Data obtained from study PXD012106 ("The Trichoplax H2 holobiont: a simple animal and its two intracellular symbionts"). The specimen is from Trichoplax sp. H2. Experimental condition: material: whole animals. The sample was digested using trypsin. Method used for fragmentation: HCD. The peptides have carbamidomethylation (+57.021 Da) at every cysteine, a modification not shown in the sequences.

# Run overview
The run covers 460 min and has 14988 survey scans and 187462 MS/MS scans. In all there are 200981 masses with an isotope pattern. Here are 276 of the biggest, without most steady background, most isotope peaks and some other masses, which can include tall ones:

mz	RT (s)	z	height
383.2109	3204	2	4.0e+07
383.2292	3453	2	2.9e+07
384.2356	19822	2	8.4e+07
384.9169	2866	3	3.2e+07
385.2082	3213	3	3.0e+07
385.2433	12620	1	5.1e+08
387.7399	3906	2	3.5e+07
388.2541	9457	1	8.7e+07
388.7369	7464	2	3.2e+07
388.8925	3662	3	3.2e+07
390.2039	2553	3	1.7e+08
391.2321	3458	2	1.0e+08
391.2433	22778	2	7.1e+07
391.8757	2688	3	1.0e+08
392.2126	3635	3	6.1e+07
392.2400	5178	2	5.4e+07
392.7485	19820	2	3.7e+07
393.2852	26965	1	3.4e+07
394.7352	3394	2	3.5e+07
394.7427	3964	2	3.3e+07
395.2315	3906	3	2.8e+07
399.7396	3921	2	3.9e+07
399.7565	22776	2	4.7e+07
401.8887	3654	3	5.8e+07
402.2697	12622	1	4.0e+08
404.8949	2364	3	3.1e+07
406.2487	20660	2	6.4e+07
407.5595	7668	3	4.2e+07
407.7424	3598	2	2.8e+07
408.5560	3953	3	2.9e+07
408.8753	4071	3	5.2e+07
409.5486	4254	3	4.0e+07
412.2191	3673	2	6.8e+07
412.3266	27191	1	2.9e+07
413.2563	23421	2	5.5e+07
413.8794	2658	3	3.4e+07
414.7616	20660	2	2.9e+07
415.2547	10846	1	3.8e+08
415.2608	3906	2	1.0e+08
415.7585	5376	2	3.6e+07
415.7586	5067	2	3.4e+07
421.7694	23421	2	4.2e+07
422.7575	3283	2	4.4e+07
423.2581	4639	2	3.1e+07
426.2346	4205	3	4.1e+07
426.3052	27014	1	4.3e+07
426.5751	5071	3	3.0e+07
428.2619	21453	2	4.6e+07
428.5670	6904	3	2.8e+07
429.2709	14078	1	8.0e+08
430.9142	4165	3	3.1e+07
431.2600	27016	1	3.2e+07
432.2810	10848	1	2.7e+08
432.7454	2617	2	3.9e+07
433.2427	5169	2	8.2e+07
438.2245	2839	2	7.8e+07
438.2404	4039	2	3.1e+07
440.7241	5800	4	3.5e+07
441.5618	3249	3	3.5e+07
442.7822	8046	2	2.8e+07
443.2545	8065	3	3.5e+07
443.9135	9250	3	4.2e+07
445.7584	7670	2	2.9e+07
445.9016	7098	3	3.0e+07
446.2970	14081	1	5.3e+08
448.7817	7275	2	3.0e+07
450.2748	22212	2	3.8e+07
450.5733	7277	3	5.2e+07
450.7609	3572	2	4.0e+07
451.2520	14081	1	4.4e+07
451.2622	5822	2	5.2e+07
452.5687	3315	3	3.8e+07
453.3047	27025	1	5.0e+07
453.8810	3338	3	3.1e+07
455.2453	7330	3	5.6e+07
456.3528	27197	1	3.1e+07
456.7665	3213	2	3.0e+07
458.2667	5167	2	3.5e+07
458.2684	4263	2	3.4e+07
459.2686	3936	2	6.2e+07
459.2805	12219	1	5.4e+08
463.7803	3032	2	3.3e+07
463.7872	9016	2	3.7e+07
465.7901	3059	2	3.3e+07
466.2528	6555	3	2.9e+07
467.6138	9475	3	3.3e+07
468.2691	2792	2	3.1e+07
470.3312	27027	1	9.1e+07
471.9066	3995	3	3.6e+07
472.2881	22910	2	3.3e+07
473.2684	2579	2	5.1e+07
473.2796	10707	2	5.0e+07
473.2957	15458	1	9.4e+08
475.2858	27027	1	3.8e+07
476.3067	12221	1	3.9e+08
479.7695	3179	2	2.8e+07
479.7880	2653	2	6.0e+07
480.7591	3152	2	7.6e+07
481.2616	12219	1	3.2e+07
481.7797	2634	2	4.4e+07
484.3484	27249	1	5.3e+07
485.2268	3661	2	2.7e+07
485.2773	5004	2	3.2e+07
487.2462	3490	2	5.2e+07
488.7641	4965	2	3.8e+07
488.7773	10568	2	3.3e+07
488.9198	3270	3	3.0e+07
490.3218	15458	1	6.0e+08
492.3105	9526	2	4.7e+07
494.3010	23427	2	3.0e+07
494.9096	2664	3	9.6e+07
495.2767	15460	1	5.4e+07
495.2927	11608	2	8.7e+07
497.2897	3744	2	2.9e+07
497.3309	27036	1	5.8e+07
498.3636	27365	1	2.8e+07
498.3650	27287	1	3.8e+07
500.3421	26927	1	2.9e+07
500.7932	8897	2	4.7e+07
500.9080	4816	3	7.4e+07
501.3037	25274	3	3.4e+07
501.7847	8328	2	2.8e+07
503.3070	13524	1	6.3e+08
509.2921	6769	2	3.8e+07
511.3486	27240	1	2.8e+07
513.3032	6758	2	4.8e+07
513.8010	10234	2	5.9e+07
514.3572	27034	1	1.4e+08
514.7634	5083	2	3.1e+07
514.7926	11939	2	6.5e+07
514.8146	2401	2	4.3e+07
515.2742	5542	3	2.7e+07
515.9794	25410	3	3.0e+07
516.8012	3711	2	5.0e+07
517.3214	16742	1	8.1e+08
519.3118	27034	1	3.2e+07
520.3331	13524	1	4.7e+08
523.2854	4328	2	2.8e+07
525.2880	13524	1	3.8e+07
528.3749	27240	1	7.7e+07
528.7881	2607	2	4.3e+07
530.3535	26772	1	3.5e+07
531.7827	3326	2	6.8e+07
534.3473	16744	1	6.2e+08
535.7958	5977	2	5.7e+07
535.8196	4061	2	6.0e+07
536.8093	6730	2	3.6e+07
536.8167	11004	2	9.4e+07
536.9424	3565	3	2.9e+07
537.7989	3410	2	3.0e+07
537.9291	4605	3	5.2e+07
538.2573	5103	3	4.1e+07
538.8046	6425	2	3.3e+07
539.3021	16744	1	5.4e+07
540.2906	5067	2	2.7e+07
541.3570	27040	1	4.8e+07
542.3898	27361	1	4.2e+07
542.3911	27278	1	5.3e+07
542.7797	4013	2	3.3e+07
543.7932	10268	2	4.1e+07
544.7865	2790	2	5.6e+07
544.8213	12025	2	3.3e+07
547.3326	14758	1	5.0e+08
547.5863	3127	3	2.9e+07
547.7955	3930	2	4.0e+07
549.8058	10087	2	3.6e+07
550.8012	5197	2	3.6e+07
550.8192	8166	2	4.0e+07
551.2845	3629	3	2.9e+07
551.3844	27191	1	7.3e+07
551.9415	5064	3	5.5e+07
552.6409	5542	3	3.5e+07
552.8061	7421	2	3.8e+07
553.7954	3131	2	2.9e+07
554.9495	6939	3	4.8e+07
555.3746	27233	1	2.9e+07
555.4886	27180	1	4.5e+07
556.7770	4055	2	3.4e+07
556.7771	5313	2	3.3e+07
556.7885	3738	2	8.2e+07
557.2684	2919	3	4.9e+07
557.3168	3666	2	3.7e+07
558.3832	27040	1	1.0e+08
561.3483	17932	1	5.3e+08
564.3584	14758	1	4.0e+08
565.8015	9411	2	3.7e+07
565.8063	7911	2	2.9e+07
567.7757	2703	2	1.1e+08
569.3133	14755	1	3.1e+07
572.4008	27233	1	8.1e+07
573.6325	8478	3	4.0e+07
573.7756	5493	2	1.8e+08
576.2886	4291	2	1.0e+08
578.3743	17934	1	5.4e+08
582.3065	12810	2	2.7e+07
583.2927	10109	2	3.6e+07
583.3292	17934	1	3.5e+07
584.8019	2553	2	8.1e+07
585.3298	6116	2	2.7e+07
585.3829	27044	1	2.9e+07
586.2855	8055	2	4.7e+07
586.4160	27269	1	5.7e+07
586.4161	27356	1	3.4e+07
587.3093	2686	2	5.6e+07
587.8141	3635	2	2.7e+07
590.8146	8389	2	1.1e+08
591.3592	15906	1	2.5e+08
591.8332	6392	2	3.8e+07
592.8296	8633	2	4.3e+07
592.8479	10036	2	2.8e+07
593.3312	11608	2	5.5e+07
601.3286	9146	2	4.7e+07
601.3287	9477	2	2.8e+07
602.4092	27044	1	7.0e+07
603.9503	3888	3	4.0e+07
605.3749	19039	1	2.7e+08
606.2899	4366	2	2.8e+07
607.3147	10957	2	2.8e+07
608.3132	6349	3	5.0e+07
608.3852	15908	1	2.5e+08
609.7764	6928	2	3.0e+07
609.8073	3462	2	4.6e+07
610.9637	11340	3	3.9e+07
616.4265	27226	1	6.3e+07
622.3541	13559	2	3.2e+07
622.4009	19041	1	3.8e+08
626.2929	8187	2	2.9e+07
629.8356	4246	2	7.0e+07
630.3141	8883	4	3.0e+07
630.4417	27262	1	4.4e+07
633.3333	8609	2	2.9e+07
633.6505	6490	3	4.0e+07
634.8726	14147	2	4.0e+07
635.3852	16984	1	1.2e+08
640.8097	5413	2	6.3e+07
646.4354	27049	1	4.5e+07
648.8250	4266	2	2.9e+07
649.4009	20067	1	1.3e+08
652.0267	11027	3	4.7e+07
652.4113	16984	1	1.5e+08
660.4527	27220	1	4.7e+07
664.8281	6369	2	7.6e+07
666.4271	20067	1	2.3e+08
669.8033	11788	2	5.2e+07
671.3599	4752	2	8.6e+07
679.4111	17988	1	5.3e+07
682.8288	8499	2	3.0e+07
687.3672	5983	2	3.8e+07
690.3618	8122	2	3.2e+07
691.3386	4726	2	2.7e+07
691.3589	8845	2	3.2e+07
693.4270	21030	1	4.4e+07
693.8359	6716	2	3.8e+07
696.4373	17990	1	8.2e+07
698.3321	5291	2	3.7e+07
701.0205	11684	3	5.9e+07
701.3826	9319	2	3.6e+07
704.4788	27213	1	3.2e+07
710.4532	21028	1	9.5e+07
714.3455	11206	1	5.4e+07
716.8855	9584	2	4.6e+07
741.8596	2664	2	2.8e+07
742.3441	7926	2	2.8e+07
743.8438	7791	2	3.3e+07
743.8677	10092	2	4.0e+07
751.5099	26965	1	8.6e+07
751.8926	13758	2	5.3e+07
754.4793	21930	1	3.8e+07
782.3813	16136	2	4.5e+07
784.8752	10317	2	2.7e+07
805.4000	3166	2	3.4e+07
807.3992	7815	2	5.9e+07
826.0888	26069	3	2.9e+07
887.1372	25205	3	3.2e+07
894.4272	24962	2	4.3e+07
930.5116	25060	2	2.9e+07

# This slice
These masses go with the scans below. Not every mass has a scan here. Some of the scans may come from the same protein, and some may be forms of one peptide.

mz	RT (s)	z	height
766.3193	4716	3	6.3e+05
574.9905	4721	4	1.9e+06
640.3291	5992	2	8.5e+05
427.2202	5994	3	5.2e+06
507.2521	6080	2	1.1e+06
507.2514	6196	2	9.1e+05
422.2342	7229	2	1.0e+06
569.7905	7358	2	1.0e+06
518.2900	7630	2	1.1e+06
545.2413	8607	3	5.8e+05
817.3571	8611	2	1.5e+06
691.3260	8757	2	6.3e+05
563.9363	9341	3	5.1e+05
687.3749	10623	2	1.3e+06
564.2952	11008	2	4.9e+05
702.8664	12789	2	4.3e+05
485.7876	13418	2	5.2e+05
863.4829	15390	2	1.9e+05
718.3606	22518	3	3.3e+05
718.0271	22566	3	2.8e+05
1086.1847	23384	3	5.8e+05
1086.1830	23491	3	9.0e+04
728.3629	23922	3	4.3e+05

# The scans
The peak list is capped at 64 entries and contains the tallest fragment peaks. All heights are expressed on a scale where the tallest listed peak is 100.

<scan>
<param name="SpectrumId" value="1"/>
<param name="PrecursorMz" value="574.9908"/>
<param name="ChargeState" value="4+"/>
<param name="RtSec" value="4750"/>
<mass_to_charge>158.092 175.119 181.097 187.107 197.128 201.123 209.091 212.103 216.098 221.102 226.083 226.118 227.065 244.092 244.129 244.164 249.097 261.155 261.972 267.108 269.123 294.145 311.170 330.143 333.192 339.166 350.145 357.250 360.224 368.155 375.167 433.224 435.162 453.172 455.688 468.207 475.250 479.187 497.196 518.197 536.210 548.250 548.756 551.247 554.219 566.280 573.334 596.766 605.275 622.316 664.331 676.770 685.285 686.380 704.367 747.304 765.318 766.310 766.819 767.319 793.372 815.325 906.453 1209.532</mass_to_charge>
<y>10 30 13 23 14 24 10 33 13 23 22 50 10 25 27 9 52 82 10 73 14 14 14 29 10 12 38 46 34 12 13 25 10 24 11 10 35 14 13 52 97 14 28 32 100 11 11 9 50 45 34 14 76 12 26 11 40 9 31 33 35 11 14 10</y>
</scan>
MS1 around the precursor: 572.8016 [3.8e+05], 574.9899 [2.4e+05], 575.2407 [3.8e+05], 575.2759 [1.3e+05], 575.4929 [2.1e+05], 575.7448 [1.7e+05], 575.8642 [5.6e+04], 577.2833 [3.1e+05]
Proposed peptide: EHTEGPNYCNDDDKFDVNK (confident, 99%)
Fragment ions: 212.103 is internal-PN, 244.129 is y2-NH3, 249.097 is b2-H2O, 261.155 is y2, 267.108 is b2, 269.123 is internal-GPN, 350.145 is b3-H2O, 360.224 is y3, 368.155 is b3, 375.167 is internal-PNY, 433.224 is y7(2+), 455.688 is b8-H2O(2+), 475.250 is y4, 479.187 is b4-H2O, 497.196 is b4, 536.210 is b5-H2O, 548.250 is y9(2+), 554.219 is b5, 605.275 is y10(2+), 622.316 is y5, 676.770 is y11-NH3(2+), 685.285 is y11(2+), 747.304 is b7-H2O, 765.318 is b7, 766.819 is y12(2+), 767.319 is y12(2+) M+1, 815.325 is y13-NH3(2+), 1209.532 is y10

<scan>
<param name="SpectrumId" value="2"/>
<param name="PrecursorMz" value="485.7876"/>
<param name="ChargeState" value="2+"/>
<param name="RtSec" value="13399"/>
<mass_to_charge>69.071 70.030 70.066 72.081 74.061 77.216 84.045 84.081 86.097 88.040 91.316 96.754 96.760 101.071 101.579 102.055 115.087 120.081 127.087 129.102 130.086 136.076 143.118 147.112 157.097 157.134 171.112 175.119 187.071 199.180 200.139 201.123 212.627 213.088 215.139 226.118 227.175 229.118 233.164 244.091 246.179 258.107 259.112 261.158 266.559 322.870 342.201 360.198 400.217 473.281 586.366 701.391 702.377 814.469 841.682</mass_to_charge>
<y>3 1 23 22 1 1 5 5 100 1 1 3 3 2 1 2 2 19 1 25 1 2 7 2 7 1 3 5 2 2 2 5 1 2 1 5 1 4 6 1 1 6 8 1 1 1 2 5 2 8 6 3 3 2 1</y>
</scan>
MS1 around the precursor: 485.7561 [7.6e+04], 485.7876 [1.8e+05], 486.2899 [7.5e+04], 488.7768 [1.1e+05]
Proposed peptide: GVLDLIANR (confident, 99%)
Fragment ions: 72.081 is immonium V, 86.097 is immonium L/I, 88.040 is immonium D, 129.102 is a2, 157.097 is b2, 175.119 is y1, 199.180 is internal-LI-CO, 201.123 is internal-LD-CO, 227.175 is internal-LI, 229.118 is internal-LD, 342.201 is internal-LDL, 360.198 is y3, 473.281 is y4, 586.366 is y5, 701.391 is y6, 814.469 is y7

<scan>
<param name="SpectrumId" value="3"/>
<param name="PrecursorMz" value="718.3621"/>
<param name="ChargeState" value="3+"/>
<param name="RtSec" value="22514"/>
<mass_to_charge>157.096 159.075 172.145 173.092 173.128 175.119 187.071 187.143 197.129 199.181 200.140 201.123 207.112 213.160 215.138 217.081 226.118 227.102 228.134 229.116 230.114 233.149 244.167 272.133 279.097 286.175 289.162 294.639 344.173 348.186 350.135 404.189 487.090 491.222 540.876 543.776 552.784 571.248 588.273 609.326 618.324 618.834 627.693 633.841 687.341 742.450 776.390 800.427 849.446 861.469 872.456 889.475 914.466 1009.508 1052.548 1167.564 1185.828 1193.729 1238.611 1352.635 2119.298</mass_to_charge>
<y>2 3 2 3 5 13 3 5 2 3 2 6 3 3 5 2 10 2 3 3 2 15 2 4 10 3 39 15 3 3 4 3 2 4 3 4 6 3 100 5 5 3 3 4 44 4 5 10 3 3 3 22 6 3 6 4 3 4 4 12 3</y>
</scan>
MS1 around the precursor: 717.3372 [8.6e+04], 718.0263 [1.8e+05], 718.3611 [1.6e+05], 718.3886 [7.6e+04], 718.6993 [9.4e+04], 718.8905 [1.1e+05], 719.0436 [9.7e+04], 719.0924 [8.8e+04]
Proposed peptide: KFNIDSALYDANIVPSDNR selected as M+1 (confident, 99%)
Fragment ions: 159.075 is internal-SA, 175.119 is y1, 187.071 is internal-DA, 197.129 is internal-VP, 200.140 is internal-NI-CO, 201.123 is internal-ID-CO, 213.160 is internal-IV, 228.134 is internal-NI, 229.116 is internal-ID, 272.133 is y2-NH3, 279.097 is internal-YD, 289.162 is y2, 294.639 is y5(2+), 344.173 is y6(2+), 350.135 is internal-YDA, 404.189 is y3, 491.222 is y4, 571.248 is y5-NH3, 588.273 is y5, 618.324 is b5, 687.341 is y6, 776.390 is b7, 800.427 is y7, 872.456 is b8-NH3, 889.475 is b8, 914.466 is y8, 1052.548 is b9, 1167.564 is b10, 1238.611 is b11, 1352.635 is b12

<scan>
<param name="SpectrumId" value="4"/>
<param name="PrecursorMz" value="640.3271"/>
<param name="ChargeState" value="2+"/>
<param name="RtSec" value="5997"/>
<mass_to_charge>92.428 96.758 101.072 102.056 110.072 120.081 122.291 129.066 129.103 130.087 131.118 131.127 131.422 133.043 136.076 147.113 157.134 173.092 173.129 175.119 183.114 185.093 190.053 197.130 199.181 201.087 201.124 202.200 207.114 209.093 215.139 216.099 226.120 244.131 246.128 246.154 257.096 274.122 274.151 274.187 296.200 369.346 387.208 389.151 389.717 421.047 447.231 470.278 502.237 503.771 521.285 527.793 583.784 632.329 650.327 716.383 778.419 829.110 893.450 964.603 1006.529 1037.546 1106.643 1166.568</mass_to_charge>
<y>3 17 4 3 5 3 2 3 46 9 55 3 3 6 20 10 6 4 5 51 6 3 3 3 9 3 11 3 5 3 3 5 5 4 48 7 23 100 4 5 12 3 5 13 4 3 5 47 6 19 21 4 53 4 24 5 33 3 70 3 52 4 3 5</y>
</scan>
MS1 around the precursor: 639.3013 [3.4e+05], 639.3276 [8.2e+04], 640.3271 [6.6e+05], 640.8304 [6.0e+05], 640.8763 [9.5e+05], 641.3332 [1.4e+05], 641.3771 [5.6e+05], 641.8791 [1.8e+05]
Proposed peptide: ICIDKEFQAR (confident, 99%)
Fragment ions: 101.072 is immonium Q, 102.056 is immonium E, 120.081 is immonium F, 133.043 is immonium C(cam), 175.119 is y1, 244.131 is internal-DK, 246.128 is a2, 246.154 is y2, 274.122 is b2, 387.208 is b3, 389.151 is internal-CID, 389.717 is y6(2+), 447.231 is y7(2+), 502.237 is b4, 503.771 is y8(2+), 521.285 is y4, 583.784 is y9(2+), 650.327 is y5, 778.419 is y6, 893.450 is y7, 1006.529 is y8, 1166.568 is y9

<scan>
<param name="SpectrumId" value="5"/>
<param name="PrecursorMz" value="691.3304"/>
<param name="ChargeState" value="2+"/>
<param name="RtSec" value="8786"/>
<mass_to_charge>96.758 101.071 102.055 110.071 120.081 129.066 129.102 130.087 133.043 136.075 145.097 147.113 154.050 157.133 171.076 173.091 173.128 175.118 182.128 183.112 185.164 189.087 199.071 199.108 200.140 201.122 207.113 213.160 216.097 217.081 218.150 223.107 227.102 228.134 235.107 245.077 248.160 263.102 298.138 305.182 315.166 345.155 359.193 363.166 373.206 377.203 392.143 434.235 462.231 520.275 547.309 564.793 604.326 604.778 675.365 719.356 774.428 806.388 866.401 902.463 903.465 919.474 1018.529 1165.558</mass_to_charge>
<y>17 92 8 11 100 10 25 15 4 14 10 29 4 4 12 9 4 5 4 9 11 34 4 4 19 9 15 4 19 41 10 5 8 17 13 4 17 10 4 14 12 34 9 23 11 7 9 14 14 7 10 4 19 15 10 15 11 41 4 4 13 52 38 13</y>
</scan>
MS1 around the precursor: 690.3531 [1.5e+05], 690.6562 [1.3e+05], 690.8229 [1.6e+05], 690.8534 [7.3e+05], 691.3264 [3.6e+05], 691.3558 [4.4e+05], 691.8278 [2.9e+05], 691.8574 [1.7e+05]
Proposed peptide: SEFDEVQIESAK (confident, 99%)
Fragment ions: 101.071 is immonium Q, 102.055 is immonium E, 120.081 is immonium F, 129.102 is y1-H2O, 130.087 is y1-NH3, 147.113 is y1, 189.087 is a2, 199.071 is b2-H2O, 200.140 is y2-H2O, 201.122 is y2-NH3, 217.081 is b2, 218.150 is y2, 305.182 is y3, 392.143 is internal-EFD, 547.309 is y5, 675.365 is y6, 774.428 is y7, 903.465 is y8, 1165.558 is y10

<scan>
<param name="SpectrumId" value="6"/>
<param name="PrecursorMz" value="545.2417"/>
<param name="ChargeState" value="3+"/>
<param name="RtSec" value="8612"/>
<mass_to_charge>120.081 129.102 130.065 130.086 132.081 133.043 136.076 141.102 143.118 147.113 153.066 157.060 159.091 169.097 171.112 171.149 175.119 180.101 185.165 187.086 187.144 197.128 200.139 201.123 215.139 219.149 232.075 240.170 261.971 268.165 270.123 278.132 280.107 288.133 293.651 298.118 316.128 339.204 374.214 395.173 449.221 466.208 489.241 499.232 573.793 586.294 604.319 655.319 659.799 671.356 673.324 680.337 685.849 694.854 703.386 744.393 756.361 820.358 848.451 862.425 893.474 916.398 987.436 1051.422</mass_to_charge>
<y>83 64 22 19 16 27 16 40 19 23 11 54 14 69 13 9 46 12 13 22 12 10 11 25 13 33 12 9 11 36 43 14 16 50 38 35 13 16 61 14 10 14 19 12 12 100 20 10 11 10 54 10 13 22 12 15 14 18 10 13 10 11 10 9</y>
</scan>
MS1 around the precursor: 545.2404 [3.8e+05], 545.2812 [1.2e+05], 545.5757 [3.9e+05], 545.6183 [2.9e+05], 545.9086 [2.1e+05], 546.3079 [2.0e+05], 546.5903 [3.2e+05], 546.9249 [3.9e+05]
Proposed peptide: EWPAVACM(ox)SPDAQR (confident, 99%)
Fragment ions: 133.043 is immonium C(cam), 159.091 is immonium W, 175.119 is y1, 268.165 is internal-PAV, 288.133 is a2, 293.651 is y5(2+), 298.118 is b2-H2O, 316.128 is b2, 339.204 is internal-PAVA, 374.214 is y3, 395.173 is b3-H2O, 466.208 is b4-H2O, 489.241 is y4, 499.232 is internal-PAVAC, 586.294 is y5, 655.319 is y6-H2O, 659.799 is y12(2+), 673.324 is y6, 756.361 is y7-CH4SO, 820.358 is y7, 916.398 is y8-CH4SO, 1051.422 is y9

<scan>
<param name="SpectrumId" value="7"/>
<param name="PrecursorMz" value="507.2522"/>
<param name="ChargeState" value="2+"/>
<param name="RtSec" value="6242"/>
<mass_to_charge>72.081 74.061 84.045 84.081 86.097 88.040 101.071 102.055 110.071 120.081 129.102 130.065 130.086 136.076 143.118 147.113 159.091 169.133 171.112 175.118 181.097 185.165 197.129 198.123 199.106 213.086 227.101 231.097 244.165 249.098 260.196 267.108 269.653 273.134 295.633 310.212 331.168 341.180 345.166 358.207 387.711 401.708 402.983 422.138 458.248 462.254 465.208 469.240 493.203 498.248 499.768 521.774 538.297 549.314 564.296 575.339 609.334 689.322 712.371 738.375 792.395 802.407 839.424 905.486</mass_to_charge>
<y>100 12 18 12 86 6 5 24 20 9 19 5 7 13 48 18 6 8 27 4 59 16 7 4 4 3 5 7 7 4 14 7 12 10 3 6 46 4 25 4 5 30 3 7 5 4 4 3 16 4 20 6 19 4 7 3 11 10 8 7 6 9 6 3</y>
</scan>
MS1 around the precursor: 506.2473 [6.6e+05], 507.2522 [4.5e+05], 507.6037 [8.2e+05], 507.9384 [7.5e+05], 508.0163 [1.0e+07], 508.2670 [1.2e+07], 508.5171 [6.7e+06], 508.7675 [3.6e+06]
Proposed peptide: QYM(ox)LSDIK (confident, 98%)
Fragment ions: 84.045 is immonium Q-NH3, 84.081 is immonium K-NH3, 86.097 is immonium L/I, 88.040 is immonium D, 101.071 is a1, 129.102 is y1-H2O, 130.086 is y1-NH3, 136.076 is immonium Y, 147.113 is y1, 260.196 is y2, 422.138 is b3-NH3, 462.254 is y4, 498.248 is prec-H2O(2+), 575.339 is y5

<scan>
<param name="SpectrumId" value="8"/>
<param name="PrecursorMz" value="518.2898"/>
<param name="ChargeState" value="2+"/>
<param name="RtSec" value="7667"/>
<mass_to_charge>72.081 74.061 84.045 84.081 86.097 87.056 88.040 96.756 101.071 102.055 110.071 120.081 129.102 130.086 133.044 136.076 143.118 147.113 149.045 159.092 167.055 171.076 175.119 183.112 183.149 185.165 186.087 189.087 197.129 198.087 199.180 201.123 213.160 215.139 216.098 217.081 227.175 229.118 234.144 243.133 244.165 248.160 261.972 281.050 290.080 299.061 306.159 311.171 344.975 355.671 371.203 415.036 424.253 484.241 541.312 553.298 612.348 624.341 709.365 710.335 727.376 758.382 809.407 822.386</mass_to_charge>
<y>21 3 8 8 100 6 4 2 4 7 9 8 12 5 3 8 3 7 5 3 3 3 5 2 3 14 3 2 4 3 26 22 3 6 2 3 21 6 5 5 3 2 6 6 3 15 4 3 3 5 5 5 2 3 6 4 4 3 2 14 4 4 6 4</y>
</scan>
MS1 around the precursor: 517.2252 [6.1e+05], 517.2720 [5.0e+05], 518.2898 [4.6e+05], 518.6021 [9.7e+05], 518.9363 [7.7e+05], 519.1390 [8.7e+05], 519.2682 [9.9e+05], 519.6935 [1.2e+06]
Proposed peptide: LIVPEYSSK (confident, 99%)
Fragment ions: 72.081 is immonium V, 84.045 is immonium E-H2O, 84.081 is immonium K-NH3, 86.097 is immonium L/I, 102.055 is immonium E, 129.102 is y1-H2O, 130.086 is y1-NH3, 136.076 is immonium Y, 147.113 is y1, 185.165 is internal-IV-CO, 197.129 is internal-VP, 199.180 is a2, 213.160 is internal-IV, 227.175 is b2, 234.144 is y2, 355.671 is y6(2+), 484.241 is y4, 710.335 is y6, 809.407 is y7
Likely co-fragmented peptide: QSLLEAANDAGIHSK (3+, m/z 518.60): 216.098 is b2, 371.203 is y3, 541.312 is y5, 612.348 is y6, 727.376 is y7

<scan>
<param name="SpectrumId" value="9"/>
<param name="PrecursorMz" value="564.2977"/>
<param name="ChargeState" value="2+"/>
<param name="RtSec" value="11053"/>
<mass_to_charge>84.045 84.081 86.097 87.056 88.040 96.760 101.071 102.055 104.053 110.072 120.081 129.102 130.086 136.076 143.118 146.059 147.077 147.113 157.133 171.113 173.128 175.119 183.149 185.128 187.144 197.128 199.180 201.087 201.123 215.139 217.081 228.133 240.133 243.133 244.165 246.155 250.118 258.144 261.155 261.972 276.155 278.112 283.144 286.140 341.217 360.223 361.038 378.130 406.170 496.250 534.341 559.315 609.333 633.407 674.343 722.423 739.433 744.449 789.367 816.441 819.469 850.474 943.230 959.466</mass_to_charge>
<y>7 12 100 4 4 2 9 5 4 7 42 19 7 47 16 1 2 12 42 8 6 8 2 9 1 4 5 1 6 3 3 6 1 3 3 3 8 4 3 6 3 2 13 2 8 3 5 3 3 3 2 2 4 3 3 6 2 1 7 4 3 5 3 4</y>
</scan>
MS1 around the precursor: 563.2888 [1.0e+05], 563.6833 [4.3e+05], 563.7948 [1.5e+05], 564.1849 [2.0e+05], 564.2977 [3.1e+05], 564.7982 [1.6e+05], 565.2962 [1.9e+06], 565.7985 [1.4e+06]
Proposed peptide: NYQLLSSFR (probable, 90%)
Fragment ions: 84.045 is immonium Q-NH3, 86.097 is immonium L/I, 87.056 is a1, 101.071 is immonium Q, 120.081 is immonium F, 136.076 is immonium Y, 173.128 is internal-LS-CO, 175.119 is y1, 201.123 is internal-LS, 250.118 is a2, 278.112 is b2, 406.170 is b3, 496.250 is y4, 609.333 is y5, 722.423 is y6, 789.367 is b7-NH3, 850.474 is y7
Likely co-fragmented peptide: GLGLDDALEAR (2+, m/z 565.30): 171.113 is b2, 228.133 is b3, 246.155 is y2, 341.217 is b4, 559.315 is y5, 674.343 is y6

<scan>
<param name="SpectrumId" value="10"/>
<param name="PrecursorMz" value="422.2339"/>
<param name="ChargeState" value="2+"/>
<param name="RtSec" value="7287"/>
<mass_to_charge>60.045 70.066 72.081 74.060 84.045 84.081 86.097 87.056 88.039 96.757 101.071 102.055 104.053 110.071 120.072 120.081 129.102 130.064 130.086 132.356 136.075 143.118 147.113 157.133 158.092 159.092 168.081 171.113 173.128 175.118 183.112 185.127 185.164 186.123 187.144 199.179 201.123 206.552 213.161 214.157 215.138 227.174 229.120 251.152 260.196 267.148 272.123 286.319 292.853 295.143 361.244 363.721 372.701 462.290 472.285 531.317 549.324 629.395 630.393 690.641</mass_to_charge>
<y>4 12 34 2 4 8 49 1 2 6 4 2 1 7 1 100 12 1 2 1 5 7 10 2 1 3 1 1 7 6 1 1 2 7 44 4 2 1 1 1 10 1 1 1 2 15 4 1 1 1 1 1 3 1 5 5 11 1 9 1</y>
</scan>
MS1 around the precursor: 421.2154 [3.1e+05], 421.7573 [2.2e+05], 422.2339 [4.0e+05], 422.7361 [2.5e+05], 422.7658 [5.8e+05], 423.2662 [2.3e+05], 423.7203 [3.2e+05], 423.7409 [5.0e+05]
Proposed peptide: FFSTTLK (confident, 98%)
Fragment ions: 60.045 is immonium S, 74.060 is immonium T, 84.081 is immonium K-NH3, 86.097 is immonium L/I, 120.081 is immonium F, 129.102 is y1-H2O, 130.086 is y1-NH3, 147.113 is y1, 187.144 is internal-TL-CO, 215.138 is internal-TL, 260.196 is y2, 267.148 is a2, 295.143 is b2, 361.244 is y3, 462.290 is y4, 531.317 is y5-H2O, 549.324 is y5

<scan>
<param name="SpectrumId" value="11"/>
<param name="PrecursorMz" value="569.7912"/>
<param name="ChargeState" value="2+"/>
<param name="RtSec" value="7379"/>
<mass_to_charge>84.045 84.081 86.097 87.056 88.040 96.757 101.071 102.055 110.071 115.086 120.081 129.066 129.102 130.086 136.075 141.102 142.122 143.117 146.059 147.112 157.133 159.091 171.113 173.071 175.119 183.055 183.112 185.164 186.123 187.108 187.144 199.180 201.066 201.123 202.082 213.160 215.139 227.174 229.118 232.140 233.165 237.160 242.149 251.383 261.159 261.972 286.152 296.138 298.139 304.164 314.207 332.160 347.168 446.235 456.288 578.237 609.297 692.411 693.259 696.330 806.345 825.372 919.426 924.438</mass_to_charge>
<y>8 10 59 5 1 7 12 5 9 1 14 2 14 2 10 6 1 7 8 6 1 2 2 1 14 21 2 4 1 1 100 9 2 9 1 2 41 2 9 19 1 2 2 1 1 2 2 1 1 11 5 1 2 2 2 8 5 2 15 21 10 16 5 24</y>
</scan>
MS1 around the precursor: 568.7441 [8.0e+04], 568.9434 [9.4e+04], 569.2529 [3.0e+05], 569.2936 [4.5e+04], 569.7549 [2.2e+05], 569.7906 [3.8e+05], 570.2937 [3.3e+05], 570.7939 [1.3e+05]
Proposed peptide: TIVESYVDGR (confident, 99%)
Fragment ions: 84.045 is immonium E-H2O, 86.097 is immonium L/I, 88.040 is immonium D, 102.055 is immonium E, 136.075 is immonium Y, 175.119 is y1, 185.164 is internal-IV-CO, 187.144 is a2, 201.123 is internal-VE-CO, 213.160 is internal-IV, 215.139 is b2, 229.118 is internal-VE, 232.140 is y2, 314.207 is b3, 347.168 is y3, 446.235 is y4, 609.297 is y5, 696.330 is y6, 825.372 is y7, 924.438 is y8

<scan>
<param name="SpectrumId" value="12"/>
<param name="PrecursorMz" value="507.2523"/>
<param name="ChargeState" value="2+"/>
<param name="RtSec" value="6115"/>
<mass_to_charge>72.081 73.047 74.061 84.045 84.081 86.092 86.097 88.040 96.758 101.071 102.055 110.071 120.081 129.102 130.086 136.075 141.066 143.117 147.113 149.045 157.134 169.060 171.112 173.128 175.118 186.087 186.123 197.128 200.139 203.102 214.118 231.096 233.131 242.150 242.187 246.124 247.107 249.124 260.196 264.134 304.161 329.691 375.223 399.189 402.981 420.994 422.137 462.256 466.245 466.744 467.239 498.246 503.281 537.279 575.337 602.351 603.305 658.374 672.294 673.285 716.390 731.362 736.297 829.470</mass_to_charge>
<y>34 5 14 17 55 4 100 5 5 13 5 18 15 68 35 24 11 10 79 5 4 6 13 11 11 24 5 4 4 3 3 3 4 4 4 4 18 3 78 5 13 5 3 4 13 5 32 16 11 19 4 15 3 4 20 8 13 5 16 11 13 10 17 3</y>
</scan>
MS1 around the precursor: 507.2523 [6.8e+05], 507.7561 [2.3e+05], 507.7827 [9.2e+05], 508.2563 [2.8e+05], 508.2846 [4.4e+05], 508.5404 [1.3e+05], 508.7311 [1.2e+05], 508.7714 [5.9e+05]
Same precursor as scan 7, but 2 min earlier. Shared peaks include scan 7's y1, y2, y4 and y5.
Proposed peptide: QYM(ox)LSDIK (confident, 99%)
Fragment ions: 84.045 is immonium Q-NH3, 84.081 is immonium K-NH3, 86.097 is immonium L/I, 88.040 is immonium D, 101.071 is a1, 129.102 is y1-H2O, 130.086 is y1-NH3, 136.075 is immonium Y, 147.113 is y1, 242.187 is y2-H2O, 260.196 is y2, 264.134 is a2, 375.223 is y3, 422.137 is b3-NH3, 462.256 is y4, 498.246 is prec-H2O(2+), 575.337 is y5, 658.374 is y6-CH4SO, 736.297 is b6-H2O

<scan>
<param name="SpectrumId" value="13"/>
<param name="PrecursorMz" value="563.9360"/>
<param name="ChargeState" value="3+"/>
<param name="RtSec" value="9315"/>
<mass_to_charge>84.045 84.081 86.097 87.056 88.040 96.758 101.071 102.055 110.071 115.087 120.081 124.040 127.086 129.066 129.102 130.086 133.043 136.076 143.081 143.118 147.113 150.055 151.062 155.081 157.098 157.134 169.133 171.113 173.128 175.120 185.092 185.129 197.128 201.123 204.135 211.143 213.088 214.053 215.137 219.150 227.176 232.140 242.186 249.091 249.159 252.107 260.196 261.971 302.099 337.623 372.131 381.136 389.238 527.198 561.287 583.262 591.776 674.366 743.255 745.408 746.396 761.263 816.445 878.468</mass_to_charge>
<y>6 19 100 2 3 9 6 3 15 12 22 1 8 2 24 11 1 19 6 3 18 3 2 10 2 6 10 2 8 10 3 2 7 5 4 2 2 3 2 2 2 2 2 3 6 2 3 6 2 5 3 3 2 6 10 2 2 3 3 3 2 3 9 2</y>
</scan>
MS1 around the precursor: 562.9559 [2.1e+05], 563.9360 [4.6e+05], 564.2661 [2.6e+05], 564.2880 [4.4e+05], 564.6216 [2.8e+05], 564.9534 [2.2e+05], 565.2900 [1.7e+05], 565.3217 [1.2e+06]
Proposed peptide: HGTCAM(ox)SLAALGDELK (confident, 99%)
Fragment ions: 84.045 is immonium E-H2O, 84.081 is immonium K-NH3, 86.097 is immonium L/I, 88.040 is immonium D, 102.055 is immonium E, 110.071 is immonium H, 115.087 is internal-AA-CO, 129.102 is y1-H2O, 130.086 is y1-NH3, 133.043 is immonium C(cam), 143.081 is internal-AA, 143.118 is internal-LG-CO, 147.113 is y1, 157.134 is internal-LA-CO, 171.113 is internal-LG, 173.128 is internal-SL-CO, 185.129 is internal-LA, 201.123 is internal-SL, 242.186 is y2-H2O, 260.196 is y2, 302.099 is internal-GDE, 337.623 is b6(2+), 372.131 is b7-H2O(2+), 381.136 is b7(2+), 389.238 is y3, 527.198 is b5, 561.287 is y5, 674.366 is y6, 743.255 is b7-H2O, 745.408 is y7, 761.263 is b7, 816.445 is y8

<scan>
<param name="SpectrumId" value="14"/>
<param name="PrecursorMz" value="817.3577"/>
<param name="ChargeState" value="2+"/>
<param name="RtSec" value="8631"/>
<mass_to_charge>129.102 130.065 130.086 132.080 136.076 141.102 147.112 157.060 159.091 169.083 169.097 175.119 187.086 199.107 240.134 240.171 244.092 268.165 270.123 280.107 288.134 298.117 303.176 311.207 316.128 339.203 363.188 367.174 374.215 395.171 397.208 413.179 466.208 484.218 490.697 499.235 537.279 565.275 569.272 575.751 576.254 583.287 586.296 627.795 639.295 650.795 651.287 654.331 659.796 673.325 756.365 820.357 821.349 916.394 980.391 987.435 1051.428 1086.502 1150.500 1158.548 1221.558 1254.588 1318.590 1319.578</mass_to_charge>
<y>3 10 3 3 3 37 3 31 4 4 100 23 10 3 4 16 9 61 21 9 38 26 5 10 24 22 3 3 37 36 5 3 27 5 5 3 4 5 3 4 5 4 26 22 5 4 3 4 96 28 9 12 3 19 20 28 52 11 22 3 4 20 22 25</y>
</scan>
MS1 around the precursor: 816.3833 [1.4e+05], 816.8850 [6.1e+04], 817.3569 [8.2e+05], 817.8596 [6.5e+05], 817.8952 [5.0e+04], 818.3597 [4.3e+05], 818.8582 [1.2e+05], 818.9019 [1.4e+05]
Same neutral mass as scan 6, at another charge and at about the same time. Recurring here: that scan's b2, y1, y3, y5, y6, y7, y9 and y12(2+).
Proposed peptide: EWPAVACM(ox)SPDAQR (confident, 99%)
Fragment ions: 141.102 is internal-PA-CO, 159.091 is immonium W, 169.097 is internal-PA, 175.119 is y1, 268.165 is internal-PAV, 288.134 is a2, 298.117 is b2-H2O, 303.176 is y2, 316.128 is b2, 339.203 is internal-PAVA, 374.215 is y3, 395.171 is b3-H2O, 413.179 is b3, 466.208 is b4-H2O, 484.218 is b4, 490.697 is y8(2+), 499.235 is internal-PAVAC, 565.275 is b5-H2O, 569.272 is y5-NH3, 575.751 is y10(2+), 576.254 is y10(2+) M+1, 583.287 is b5, 586.296 is y5, 627.795 is y12-CH4SO(2+), 650.795 is y12-H2O(2+), 651.287 is y12-NH3(2+), 654.331 is b6, 659.796 is y12(2+), 673.325 is y6, 756.365 is y7-CH4SO, 820.357 is y7, 916.394 is y8-CH4SO, 980.391 is y8, 987.435 is y9-CH4SO, 1051.428 is y9, 1086.502 is y10-CH4SO, 1150.500 is y10, 1254.588 is y12-CH4SO, 1318.590 is y12

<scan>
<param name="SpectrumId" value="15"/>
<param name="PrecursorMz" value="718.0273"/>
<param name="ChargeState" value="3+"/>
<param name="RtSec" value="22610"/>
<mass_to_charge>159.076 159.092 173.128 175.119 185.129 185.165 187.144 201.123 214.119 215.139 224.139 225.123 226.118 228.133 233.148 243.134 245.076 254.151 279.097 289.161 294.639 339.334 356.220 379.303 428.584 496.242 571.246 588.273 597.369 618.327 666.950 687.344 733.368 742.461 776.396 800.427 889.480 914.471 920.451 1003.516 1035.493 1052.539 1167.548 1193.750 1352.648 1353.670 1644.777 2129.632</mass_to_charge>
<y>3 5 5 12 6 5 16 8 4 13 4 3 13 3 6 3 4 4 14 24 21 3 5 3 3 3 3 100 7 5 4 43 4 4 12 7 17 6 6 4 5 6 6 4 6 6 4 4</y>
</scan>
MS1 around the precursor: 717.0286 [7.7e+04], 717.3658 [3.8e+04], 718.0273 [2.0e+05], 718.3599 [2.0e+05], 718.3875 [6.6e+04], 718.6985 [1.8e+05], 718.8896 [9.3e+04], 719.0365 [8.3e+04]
Proposed peptide: KFNIDSALYDANIVPSDNR (confident, 99%)
Fragment ions: 159.076 is internal-SA, 175.119 is y1, 185.129 is internal-AL, 228.133 is internal-NI, 279.097 is internal-YD, 289.161 is y2, 294.639 is y5(2+), 571.246 is y5-NH3, 588.273 is y5, 618.327 is b5, 687.344 is y6, 733.368 is b13(2+), 776.396 is b7, 800.427 is y7, 889.480 is b8, 914.471 is y8, 1052.539 is b9, 1167.548 is b10, 1352.648 is b12

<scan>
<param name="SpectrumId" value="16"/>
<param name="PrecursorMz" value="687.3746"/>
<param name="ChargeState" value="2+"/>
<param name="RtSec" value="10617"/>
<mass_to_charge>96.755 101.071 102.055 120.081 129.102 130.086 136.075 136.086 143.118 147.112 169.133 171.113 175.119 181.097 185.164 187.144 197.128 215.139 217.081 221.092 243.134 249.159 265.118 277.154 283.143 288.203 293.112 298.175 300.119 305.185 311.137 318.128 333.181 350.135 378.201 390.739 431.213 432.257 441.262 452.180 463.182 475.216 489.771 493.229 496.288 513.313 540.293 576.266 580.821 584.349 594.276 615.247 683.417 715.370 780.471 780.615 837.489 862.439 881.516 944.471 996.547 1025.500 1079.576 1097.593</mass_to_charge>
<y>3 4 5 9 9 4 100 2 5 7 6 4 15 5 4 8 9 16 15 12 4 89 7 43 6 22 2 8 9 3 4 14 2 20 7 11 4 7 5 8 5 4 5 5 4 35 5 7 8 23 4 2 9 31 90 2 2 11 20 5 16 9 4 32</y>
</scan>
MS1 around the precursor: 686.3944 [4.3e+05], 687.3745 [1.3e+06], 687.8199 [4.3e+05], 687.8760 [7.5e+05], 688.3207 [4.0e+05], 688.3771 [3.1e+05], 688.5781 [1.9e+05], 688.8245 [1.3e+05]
Proposed peptide: YLTDTPVAPLQR (confident, 98%)
Fragment ions: 101.071 is immonium Q, 136.075 is immonium Y, 143.118 is internal-VA-CO, 169.133 is internal-PV-CO, 171.113 is internal-VA, 175.119 is y1, 187.144 is internal-LT-CO, 197.128 is internal-PV, 215.139 is internal-LT, 217.081 is internal-TD, 249.159 is a2, 277.154 is b2, 298.175 is internal-TPV, 300.119 is internal-TDT-H2O, 318.128 is internal-TDT, 378.201 is b3, 390.739 is y7(2+), 431.213 is internal-LTDT, 432.257 is y8-H2O(2+), 441.262 is y8(2+), 475.216 is b4-H2O, 489.771 is y9-H2O(2+), 493.229 is b4, 496.288 is y4-NH3, 513.313 is y4, 540.293 is y10-H2O(2+), 576.266 is b5-H2O, 584.349 is y5, 594.276 is b5, 683.417 is y6, 780.471 is y7, 881.516 is y8, 996.547 is y9, 1079.576 is y10-H2O, 1097.593 is y10
Likely co-fragmented peptide: YGEYFPGTGDIR (2+, m/z 687.82): 221.092 is b2, 288.203 is y2, 350.135 is b3, 715.370 is y7, 862.439 is y8, 1025.500 is y9

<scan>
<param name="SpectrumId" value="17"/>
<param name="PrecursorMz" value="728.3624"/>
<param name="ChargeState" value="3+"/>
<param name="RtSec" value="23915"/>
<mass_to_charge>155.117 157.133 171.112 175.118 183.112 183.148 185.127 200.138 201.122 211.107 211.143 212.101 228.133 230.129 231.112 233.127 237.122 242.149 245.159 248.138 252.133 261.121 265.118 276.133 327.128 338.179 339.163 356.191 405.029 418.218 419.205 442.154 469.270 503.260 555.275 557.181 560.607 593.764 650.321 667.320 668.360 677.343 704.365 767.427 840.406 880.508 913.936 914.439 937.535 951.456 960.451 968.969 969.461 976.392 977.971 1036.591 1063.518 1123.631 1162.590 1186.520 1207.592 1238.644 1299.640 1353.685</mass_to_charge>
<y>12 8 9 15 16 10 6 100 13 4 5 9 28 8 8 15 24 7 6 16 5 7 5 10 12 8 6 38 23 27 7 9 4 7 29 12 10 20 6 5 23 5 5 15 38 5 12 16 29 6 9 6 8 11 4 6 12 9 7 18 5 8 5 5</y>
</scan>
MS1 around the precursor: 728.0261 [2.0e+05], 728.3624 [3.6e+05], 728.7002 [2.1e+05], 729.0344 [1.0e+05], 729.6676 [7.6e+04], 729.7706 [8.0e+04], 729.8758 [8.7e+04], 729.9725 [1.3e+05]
Proposed peptide: NIQFPNDDDSVGLVIHGWR selected as M+1 (confident, 99%)
Fragment ions: 171.112 is internal-GL, 175.118 is y1, 200.138 is a2, 211.107 is b2-NH3, 212.101 is internal-PN, 228.133 is b2, 242.149 is internal-IQ, 248.138 is internal-QF-CO, 276.133 is internal-QF, 327.128 is internal-PND, 338.179 is b3-H2O, 339.163 is b3-NH3, 356.191 is b3, 418.218 is y3, 442.154 is internal-PNDD, 469.270 is y8(2+), 503.260 is b4, 555.275 is y4, 557.181 is internal-PNDDD, 668.360 is y5, 677.343 is y12(2+), 767.427 is y6, 840.406 is y15(2+), 880.508 is y7, 913.936 is y16(2+), 914.439 is y16(2+) M+1, 937.535 is y8, 968.969 is y17-H2O(2+), 969.461 is y17-NH3(2+), 977.971 is y17(2+), 1036.591 is y9, 1123.631 is y10, 1353.685 is y12

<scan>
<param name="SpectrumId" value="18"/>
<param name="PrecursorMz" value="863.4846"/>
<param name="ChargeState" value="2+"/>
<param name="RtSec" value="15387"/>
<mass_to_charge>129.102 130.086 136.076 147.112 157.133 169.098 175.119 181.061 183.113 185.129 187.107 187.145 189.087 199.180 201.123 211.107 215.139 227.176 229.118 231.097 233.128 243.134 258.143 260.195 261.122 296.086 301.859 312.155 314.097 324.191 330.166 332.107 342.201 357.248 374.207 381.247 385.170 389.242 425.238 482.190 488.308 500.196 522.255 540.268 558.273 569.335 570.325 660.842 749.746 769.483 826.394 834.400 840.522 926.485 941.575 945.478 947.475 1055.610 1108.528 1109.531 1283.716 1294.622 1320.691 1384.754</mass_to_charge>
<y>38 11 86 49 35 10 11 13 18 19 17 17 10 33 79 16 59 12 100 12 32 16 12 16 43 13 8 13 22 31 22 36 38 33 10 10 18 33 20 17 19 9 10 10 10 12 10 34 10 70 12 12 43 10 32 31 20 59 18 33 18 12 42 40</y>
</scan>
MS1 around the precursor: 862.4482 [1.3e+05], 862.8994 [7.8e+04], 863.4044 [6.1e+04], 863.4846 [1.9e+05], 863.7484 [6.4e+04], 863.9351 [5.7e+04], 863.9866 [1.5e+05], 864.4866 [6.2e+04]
Proposed peptide: EVLTDINTAPAIVIEK (confident, 99%)
Fragment ions: 129.102 is y1-H2O, 130.086 is y1-NH3, 147.112 is y1, 157.133 is internal-AI-CO, 169.098 is internal-AP, 185.129 is internal-AI, 187.145 is internal-LT-CO, 201.123 is a2, 211.107 is b2-H2O, 215.139 is internal-LT, 229.118 is b2, 243.134 is internal-IE, 258.143 is y2-H2O, 312.155 is internal-LTD-H2O, 324.191 is b3-H2O, 330.166 is internal-LTD, 342.201 is b3, 381.247 is internal-PAIV, 389.242 is y3, 425.238 is b4-H2O, 488.308 is y4, 540.268 is b5-H2O, 558.273 is b5, 769.483 is y7, 840.522 is y8, 941.575 is y9, 1055.610 is y10, 1283.716 is y12, 1320.691 is b13-NH3, 1384.754 is y13

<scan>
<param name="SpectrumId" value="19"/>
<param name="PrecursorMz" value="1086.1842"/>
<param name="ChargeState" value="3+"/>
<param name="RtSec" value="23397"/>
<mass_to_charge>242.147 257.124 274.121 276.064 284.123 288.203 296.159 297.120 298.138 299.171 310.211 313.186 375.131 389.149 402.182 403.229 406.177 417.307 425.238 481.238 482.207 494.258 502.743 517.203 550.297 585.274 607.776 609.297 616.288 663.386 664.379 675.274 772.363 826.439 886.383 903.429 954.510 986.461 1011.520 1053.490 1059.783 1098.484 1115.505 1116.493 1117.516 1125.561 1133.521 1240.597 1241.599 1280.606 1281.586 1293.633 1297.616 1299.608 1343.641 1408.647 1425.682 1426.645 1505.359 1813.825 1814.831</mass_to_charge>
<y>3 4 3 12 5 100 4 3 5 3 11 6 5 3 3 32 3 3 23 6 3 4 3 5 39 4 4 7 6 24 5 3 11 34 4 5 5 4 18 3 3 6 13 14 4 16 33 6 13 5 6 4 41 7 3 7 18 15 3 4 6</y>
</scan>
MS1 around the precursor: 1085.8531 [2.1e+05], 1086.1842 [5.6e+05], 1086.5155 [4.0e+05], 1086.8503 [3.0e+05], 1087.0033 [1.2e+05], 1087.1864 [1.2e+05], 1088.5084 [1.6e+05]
Proposed peptide: QAIGQQYNTEPIVDCLQGDNGQYLFDIR selected as M+1 (confident, 99%)
Fragment ions: 242.147 is internal-LQ, 257.124 is internal-QQ, 274.121 is internal-CL, 276.064 is internal-DC, 288.203 is y2, 296.159 is b3-NH3, 299.171 is internal-IGQ, 310.211 is internal-PIV, 313.186 is b3, 375.131 is internal-VDC, 389.149 is internal-DCL, 402.182 is internal-CLQ, 403.229 is y3, 425.238 is internal-PIVD, 481.238 is b5-NH3, 517.203 is internal-DCLQ, 550.297 is y4, 609.297 is b6-NH3, 663.386 is y5, 772.363 is b7-NH3, 826.439 is y6, 903.429 is b8, 954.510 is y7, 986.461 is b9-H2O, 1011.520 is y8, 1053.490 is y18-NH3(2+), 1115.505 is b10-H2O, 1116.493 is b10-NH3, 1117.516 is y19-H2O(2+), 1125.561 is y9, 1133.521 is b10, 1240.597 is y10, 1241.599 is y10 M+1, 1280.606 is y11-NH3, 1297.616 is y11, 1343.641 is b12, 1408.647 is y12-NH3, 1425.682 is y12, 1813.825 is y15, 1814.831 is y15 M+1

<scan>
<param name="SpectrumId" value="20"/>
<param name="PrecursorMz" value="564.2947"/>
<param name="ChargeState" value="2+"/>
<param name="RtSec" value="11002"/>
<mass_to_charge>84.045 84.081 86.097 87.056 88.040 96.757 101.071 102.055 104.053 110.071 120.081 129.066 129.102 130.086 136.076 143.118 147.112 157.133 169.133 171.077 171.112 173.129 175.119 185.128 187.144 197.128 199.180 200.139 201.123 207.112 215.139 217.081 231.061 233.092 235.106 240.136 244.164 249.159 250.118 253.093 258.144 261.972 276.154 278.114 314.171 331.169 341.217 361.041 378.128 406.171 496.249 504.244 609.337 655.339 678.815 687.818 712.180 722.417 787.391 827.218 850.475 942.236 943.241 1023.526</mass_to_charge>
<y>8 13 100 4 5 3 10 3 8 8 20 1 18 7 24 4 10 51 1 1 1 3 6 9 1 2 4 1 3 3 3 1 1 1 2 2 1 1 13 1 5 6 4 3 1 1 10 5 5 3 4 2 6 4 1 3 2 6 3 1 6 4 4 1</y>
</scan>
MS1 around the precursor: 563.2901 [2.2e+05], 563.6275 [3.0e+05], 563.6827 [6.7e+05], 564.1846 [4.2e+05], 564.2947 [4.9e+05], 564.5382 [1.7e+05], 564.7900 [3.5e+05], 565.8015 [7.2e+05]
Same precursor as scan 9. The peaks in common include that scan's b2, b3, y1, y4, y5, y6 and y7.
Proposed peptide: NYQLLSSFR (confident, 98%)
Fragment ions: 84.045 is immonium Q-NH3, 86.097 is immonium L/I, 87.056 is a1, 101.071 is immonium Q, 120.081 is immonium F, 136.076 is immonium Y, 173.129 is internal-LS-CO, 175.119 is y1, 201.123 is internal-LS, 207.112 is internal-SF-CO, 235.106 is internal-SF, 250.118 is a2, 278.114 is b2, 406.171 is b3, 496.249 is y4, 609.337 is y5, 722.417 is y6, 850.475 is y7

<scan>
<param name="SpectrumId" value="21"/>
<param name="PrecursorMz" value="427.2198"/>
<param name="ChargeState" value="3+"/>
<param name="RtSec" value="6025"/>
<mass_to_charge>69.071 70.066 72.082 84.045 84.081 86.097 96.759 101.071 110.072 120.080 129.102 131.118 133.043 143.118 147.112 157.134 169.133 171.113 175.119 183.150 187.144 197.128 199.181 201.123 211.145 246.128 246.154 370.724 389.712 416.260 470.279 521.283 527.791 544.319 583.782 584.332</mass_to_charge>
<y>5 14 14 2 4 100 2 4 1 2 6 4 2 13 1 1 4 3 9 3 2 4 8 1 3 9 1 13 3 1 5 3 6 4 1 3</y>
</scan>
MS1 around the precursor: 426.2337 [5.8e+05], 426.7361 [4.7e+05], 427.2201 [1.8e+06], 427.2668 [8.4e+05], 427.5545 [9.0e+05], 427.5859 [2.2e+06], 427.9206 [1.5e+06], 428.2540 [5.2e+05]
The same neutral mass as scan 4, in a different charge state and at about the same time. Recurring here: scan 4's y1, y2, y4, y6(2+) and y9(2+).
Proposed peptide: ICIDKEFQAR (confident, 98%)
Fragment ions: 84.045 is immonium E-H2O, 84.081 is immonium K-NH3, 86.097 is immonium L/I, 101.071 is immonium Q, 120.080 is immonium F, 133.043 is immonium C(cam), 175.119 is y1, 246.128 is a2, 246.154 is y2, 389.712 is y6(2+), 521.283 is y4, 583.782 is y9(2+)

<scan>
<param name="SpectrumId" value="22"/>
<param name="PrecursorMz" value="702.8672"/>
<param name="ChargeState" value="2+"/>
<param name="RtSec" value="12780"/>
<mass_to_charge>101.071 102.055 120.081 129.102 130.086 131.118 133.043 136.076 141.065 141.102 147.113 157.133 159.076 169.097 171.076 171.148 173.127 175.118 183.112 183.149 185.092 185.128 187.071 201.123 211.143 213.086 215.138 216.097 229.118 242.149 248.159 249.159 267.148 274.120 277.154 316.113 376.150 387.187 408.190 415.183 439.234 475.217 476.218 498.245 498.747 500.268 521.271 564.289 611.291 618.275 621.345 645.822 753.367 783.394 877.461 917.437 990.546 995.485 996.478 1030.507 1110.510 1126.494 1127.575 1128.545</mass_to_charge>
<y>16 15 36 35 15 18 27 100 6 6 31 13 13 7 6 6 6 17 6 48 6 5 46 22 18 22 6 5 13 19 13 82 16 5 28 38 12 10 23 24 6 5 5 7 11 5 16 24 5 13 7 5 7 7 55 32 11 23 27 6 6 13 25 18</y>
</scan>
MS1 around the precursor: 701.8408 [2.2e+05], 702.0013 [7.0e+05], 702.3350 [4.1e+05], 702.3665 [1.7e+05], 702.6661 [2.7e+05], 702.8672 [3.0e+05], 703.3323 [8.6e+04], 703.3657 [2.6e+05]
Proposed peptide: GEEVIPYEEVIK (confident, 99%)
Fragment ions: 102.055 is immonium E, 129.102 is y1-H2O, 130.086 is y1-NH3, 136.076 is immonium Y, 147.113 is y1, 159.076 is a2, 187.071 is b2, 316.113 is b3, 387.187 is a4, 415.183 is b4, 439.234 is y7(2+), 618.275 is internal-PYEEV, 877.461 is y7, 917.437 is b8, 990.546 is y8

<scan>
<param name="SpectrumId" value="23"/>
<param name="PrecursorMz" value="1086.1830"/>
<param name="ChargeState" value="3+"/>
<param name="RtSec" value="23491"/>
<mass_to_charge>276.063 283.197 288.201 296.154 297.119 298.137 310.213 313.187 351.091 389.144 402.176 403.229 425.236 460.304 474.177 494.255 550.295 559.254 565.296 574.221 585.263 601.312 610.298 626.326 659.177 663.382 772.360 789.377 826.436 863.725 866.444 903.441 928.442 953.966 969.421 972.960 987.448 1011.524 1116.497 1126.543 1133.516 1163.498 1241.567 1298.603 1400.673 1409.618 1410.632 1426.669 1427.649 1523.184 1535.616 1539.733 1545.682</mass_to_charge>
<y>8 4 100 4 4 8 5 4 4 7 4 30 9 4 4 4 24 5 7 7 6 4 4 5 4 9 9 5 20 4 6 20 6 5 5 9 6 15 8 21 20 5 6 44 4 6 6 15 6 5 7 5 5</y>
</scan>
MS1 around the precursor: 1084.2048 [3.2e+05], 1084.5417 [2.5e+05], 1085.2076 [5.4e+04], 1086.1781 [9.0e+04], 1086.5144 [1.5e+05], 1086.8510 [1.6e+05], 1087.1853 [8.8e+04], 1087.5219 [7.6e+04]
Proposed peptide: QAIGQQYNTEPIVDCLQGDN(deam)GQYLFDIR (confident, 99%)
Fragment ions: 276.063 is internal-DC, 288.201 is y2, 310.213 is internal-PIV, 313.187 is b3, 402.176 is internal-CLQ, 403.229 is y3, 425.236 is internal-PIVD, 550.295 is y4, 626.326 is b6, 663.382 is y5, 772.360 is b7-NH3, 789.377 is b7, 826.436 is y6, 903.441 is b8, 987.448 is b9-NH3, 1011.524 is y8, 1116.497 is b10-NH3, 1126.543 is y9, 1133.516 is b10, 1241.567 is y10, 1298.603 is y11, 1409.618 is y12-NH3, 1410.632 is y12-NH3 M+1, 1426.669 is y12, 1539.733 is y13

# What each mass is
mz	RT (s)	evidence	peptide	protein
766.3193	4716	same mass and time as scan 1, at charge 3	EHTEGPNYCNDDDKFDVNK	Uncharacterized protein (B3RK89)
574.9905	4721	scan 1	EHTEGPNYCNDDDKFDVNK	Uncharacterized protein (B3RK89)
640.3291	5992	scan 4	ICIDKEFQAR	Uncharacterized protein (B3RK89)
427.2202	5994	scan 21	ICIDKEFQAR	Uncharacterized protein (B3RK89)
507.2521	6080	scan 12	QYM(ox)LSDIK	Uncharacterized protein (B3RK89)
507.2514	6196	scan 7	QYM(ox)LSDIK	Uncharacterized protein (B3RK89)
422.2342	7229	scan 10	FFSTTLK	Uncharacterized protein (B3RK89)
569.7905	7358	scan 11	TIVESYVDGR	Presequence protease, mitochondrial (B3RNZ1)
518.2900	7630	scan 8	LIVPEYSSK	Presequence protease, mitochondrial (B3RNZ1)
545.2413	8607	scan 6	EWPAVACM(ox)SPDAQR	Uncharacterized protein (B3RK89)
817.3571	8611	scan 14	EWPAVACM(ox)SPDAQR	Uncharacterized protein (B3RK89)
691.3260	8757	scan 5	SEFDEVQIESAK	Presequence protease, mitochondrial (B3RNZ1)
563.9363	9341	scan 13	HGTCAM(ox)SLAALGDELK	Uncharacterized protein (B3RK89)
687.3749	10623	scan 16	YLTDTPVAPLQR	Presequence protease, mitochondrial (B3RNZ1)
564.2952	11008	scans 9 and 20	NYQLLSSFR	Presequence protease, mitochondrial (B3RNZ1)
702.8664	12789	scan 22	GEEVIPYEEVIK	Presequence protease, mitochondrial (B3RNZ1)
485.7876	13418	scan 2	GVLDLIANR	Presequence protease, mitochondrial (B3RNZ1)
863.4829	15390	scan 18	EVLTDINTAPAIVIEK	Presequence protease, mitochondrial (B3RNZ1)
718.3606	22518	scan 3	KFNIDSALYDANIVPSDNR selected as M+1	Uncharacterized protein (B3RK89)
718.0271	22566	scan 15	KFNIDSALYDANIVPSDNR	Uncharacterized protein (B3RK89)
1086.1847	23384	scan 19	QAIGQQYNTEPIVDCLQGDNGQYLFDIR selected as M+1	Uncharacterized protein (B3RK89)
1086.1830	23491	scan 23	QAIGQQYNTEPIVDCLQGDN(deam)GQYLFDIR	Uncharacterized protein (B3RK89)
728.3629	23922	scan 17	NIQFPNDDDSVGLVIHGWR selected as M+1	Presequence protease, mitochondrial (B3RNZ1)

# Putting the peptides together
- Scans 1, 3, 4, 6, 7, 10, 12, 13, 14, 15, 19, 21 and 23: 8 peptides of Uncharacterized protein (TRIADDRAFT_63589, B3RK89, Trichoplax adhaerens). These scans cover residues 47-60, 82-100, 132-154 and 158-222 of its 255 residues.
- Scans 2, 5, 8, 9, 11, 16, 17, 18, 20 and 22: 9 peptides of Presequence protease, mitochondrial (TRIADDRAFT_21141, B3RNZ1, Trichoplax adhaerens). These scans cover residues 5-13, 77-85, 264-282, 301-312, 596-607, 719-734, 784-792 and 890-911 of its 935 residues.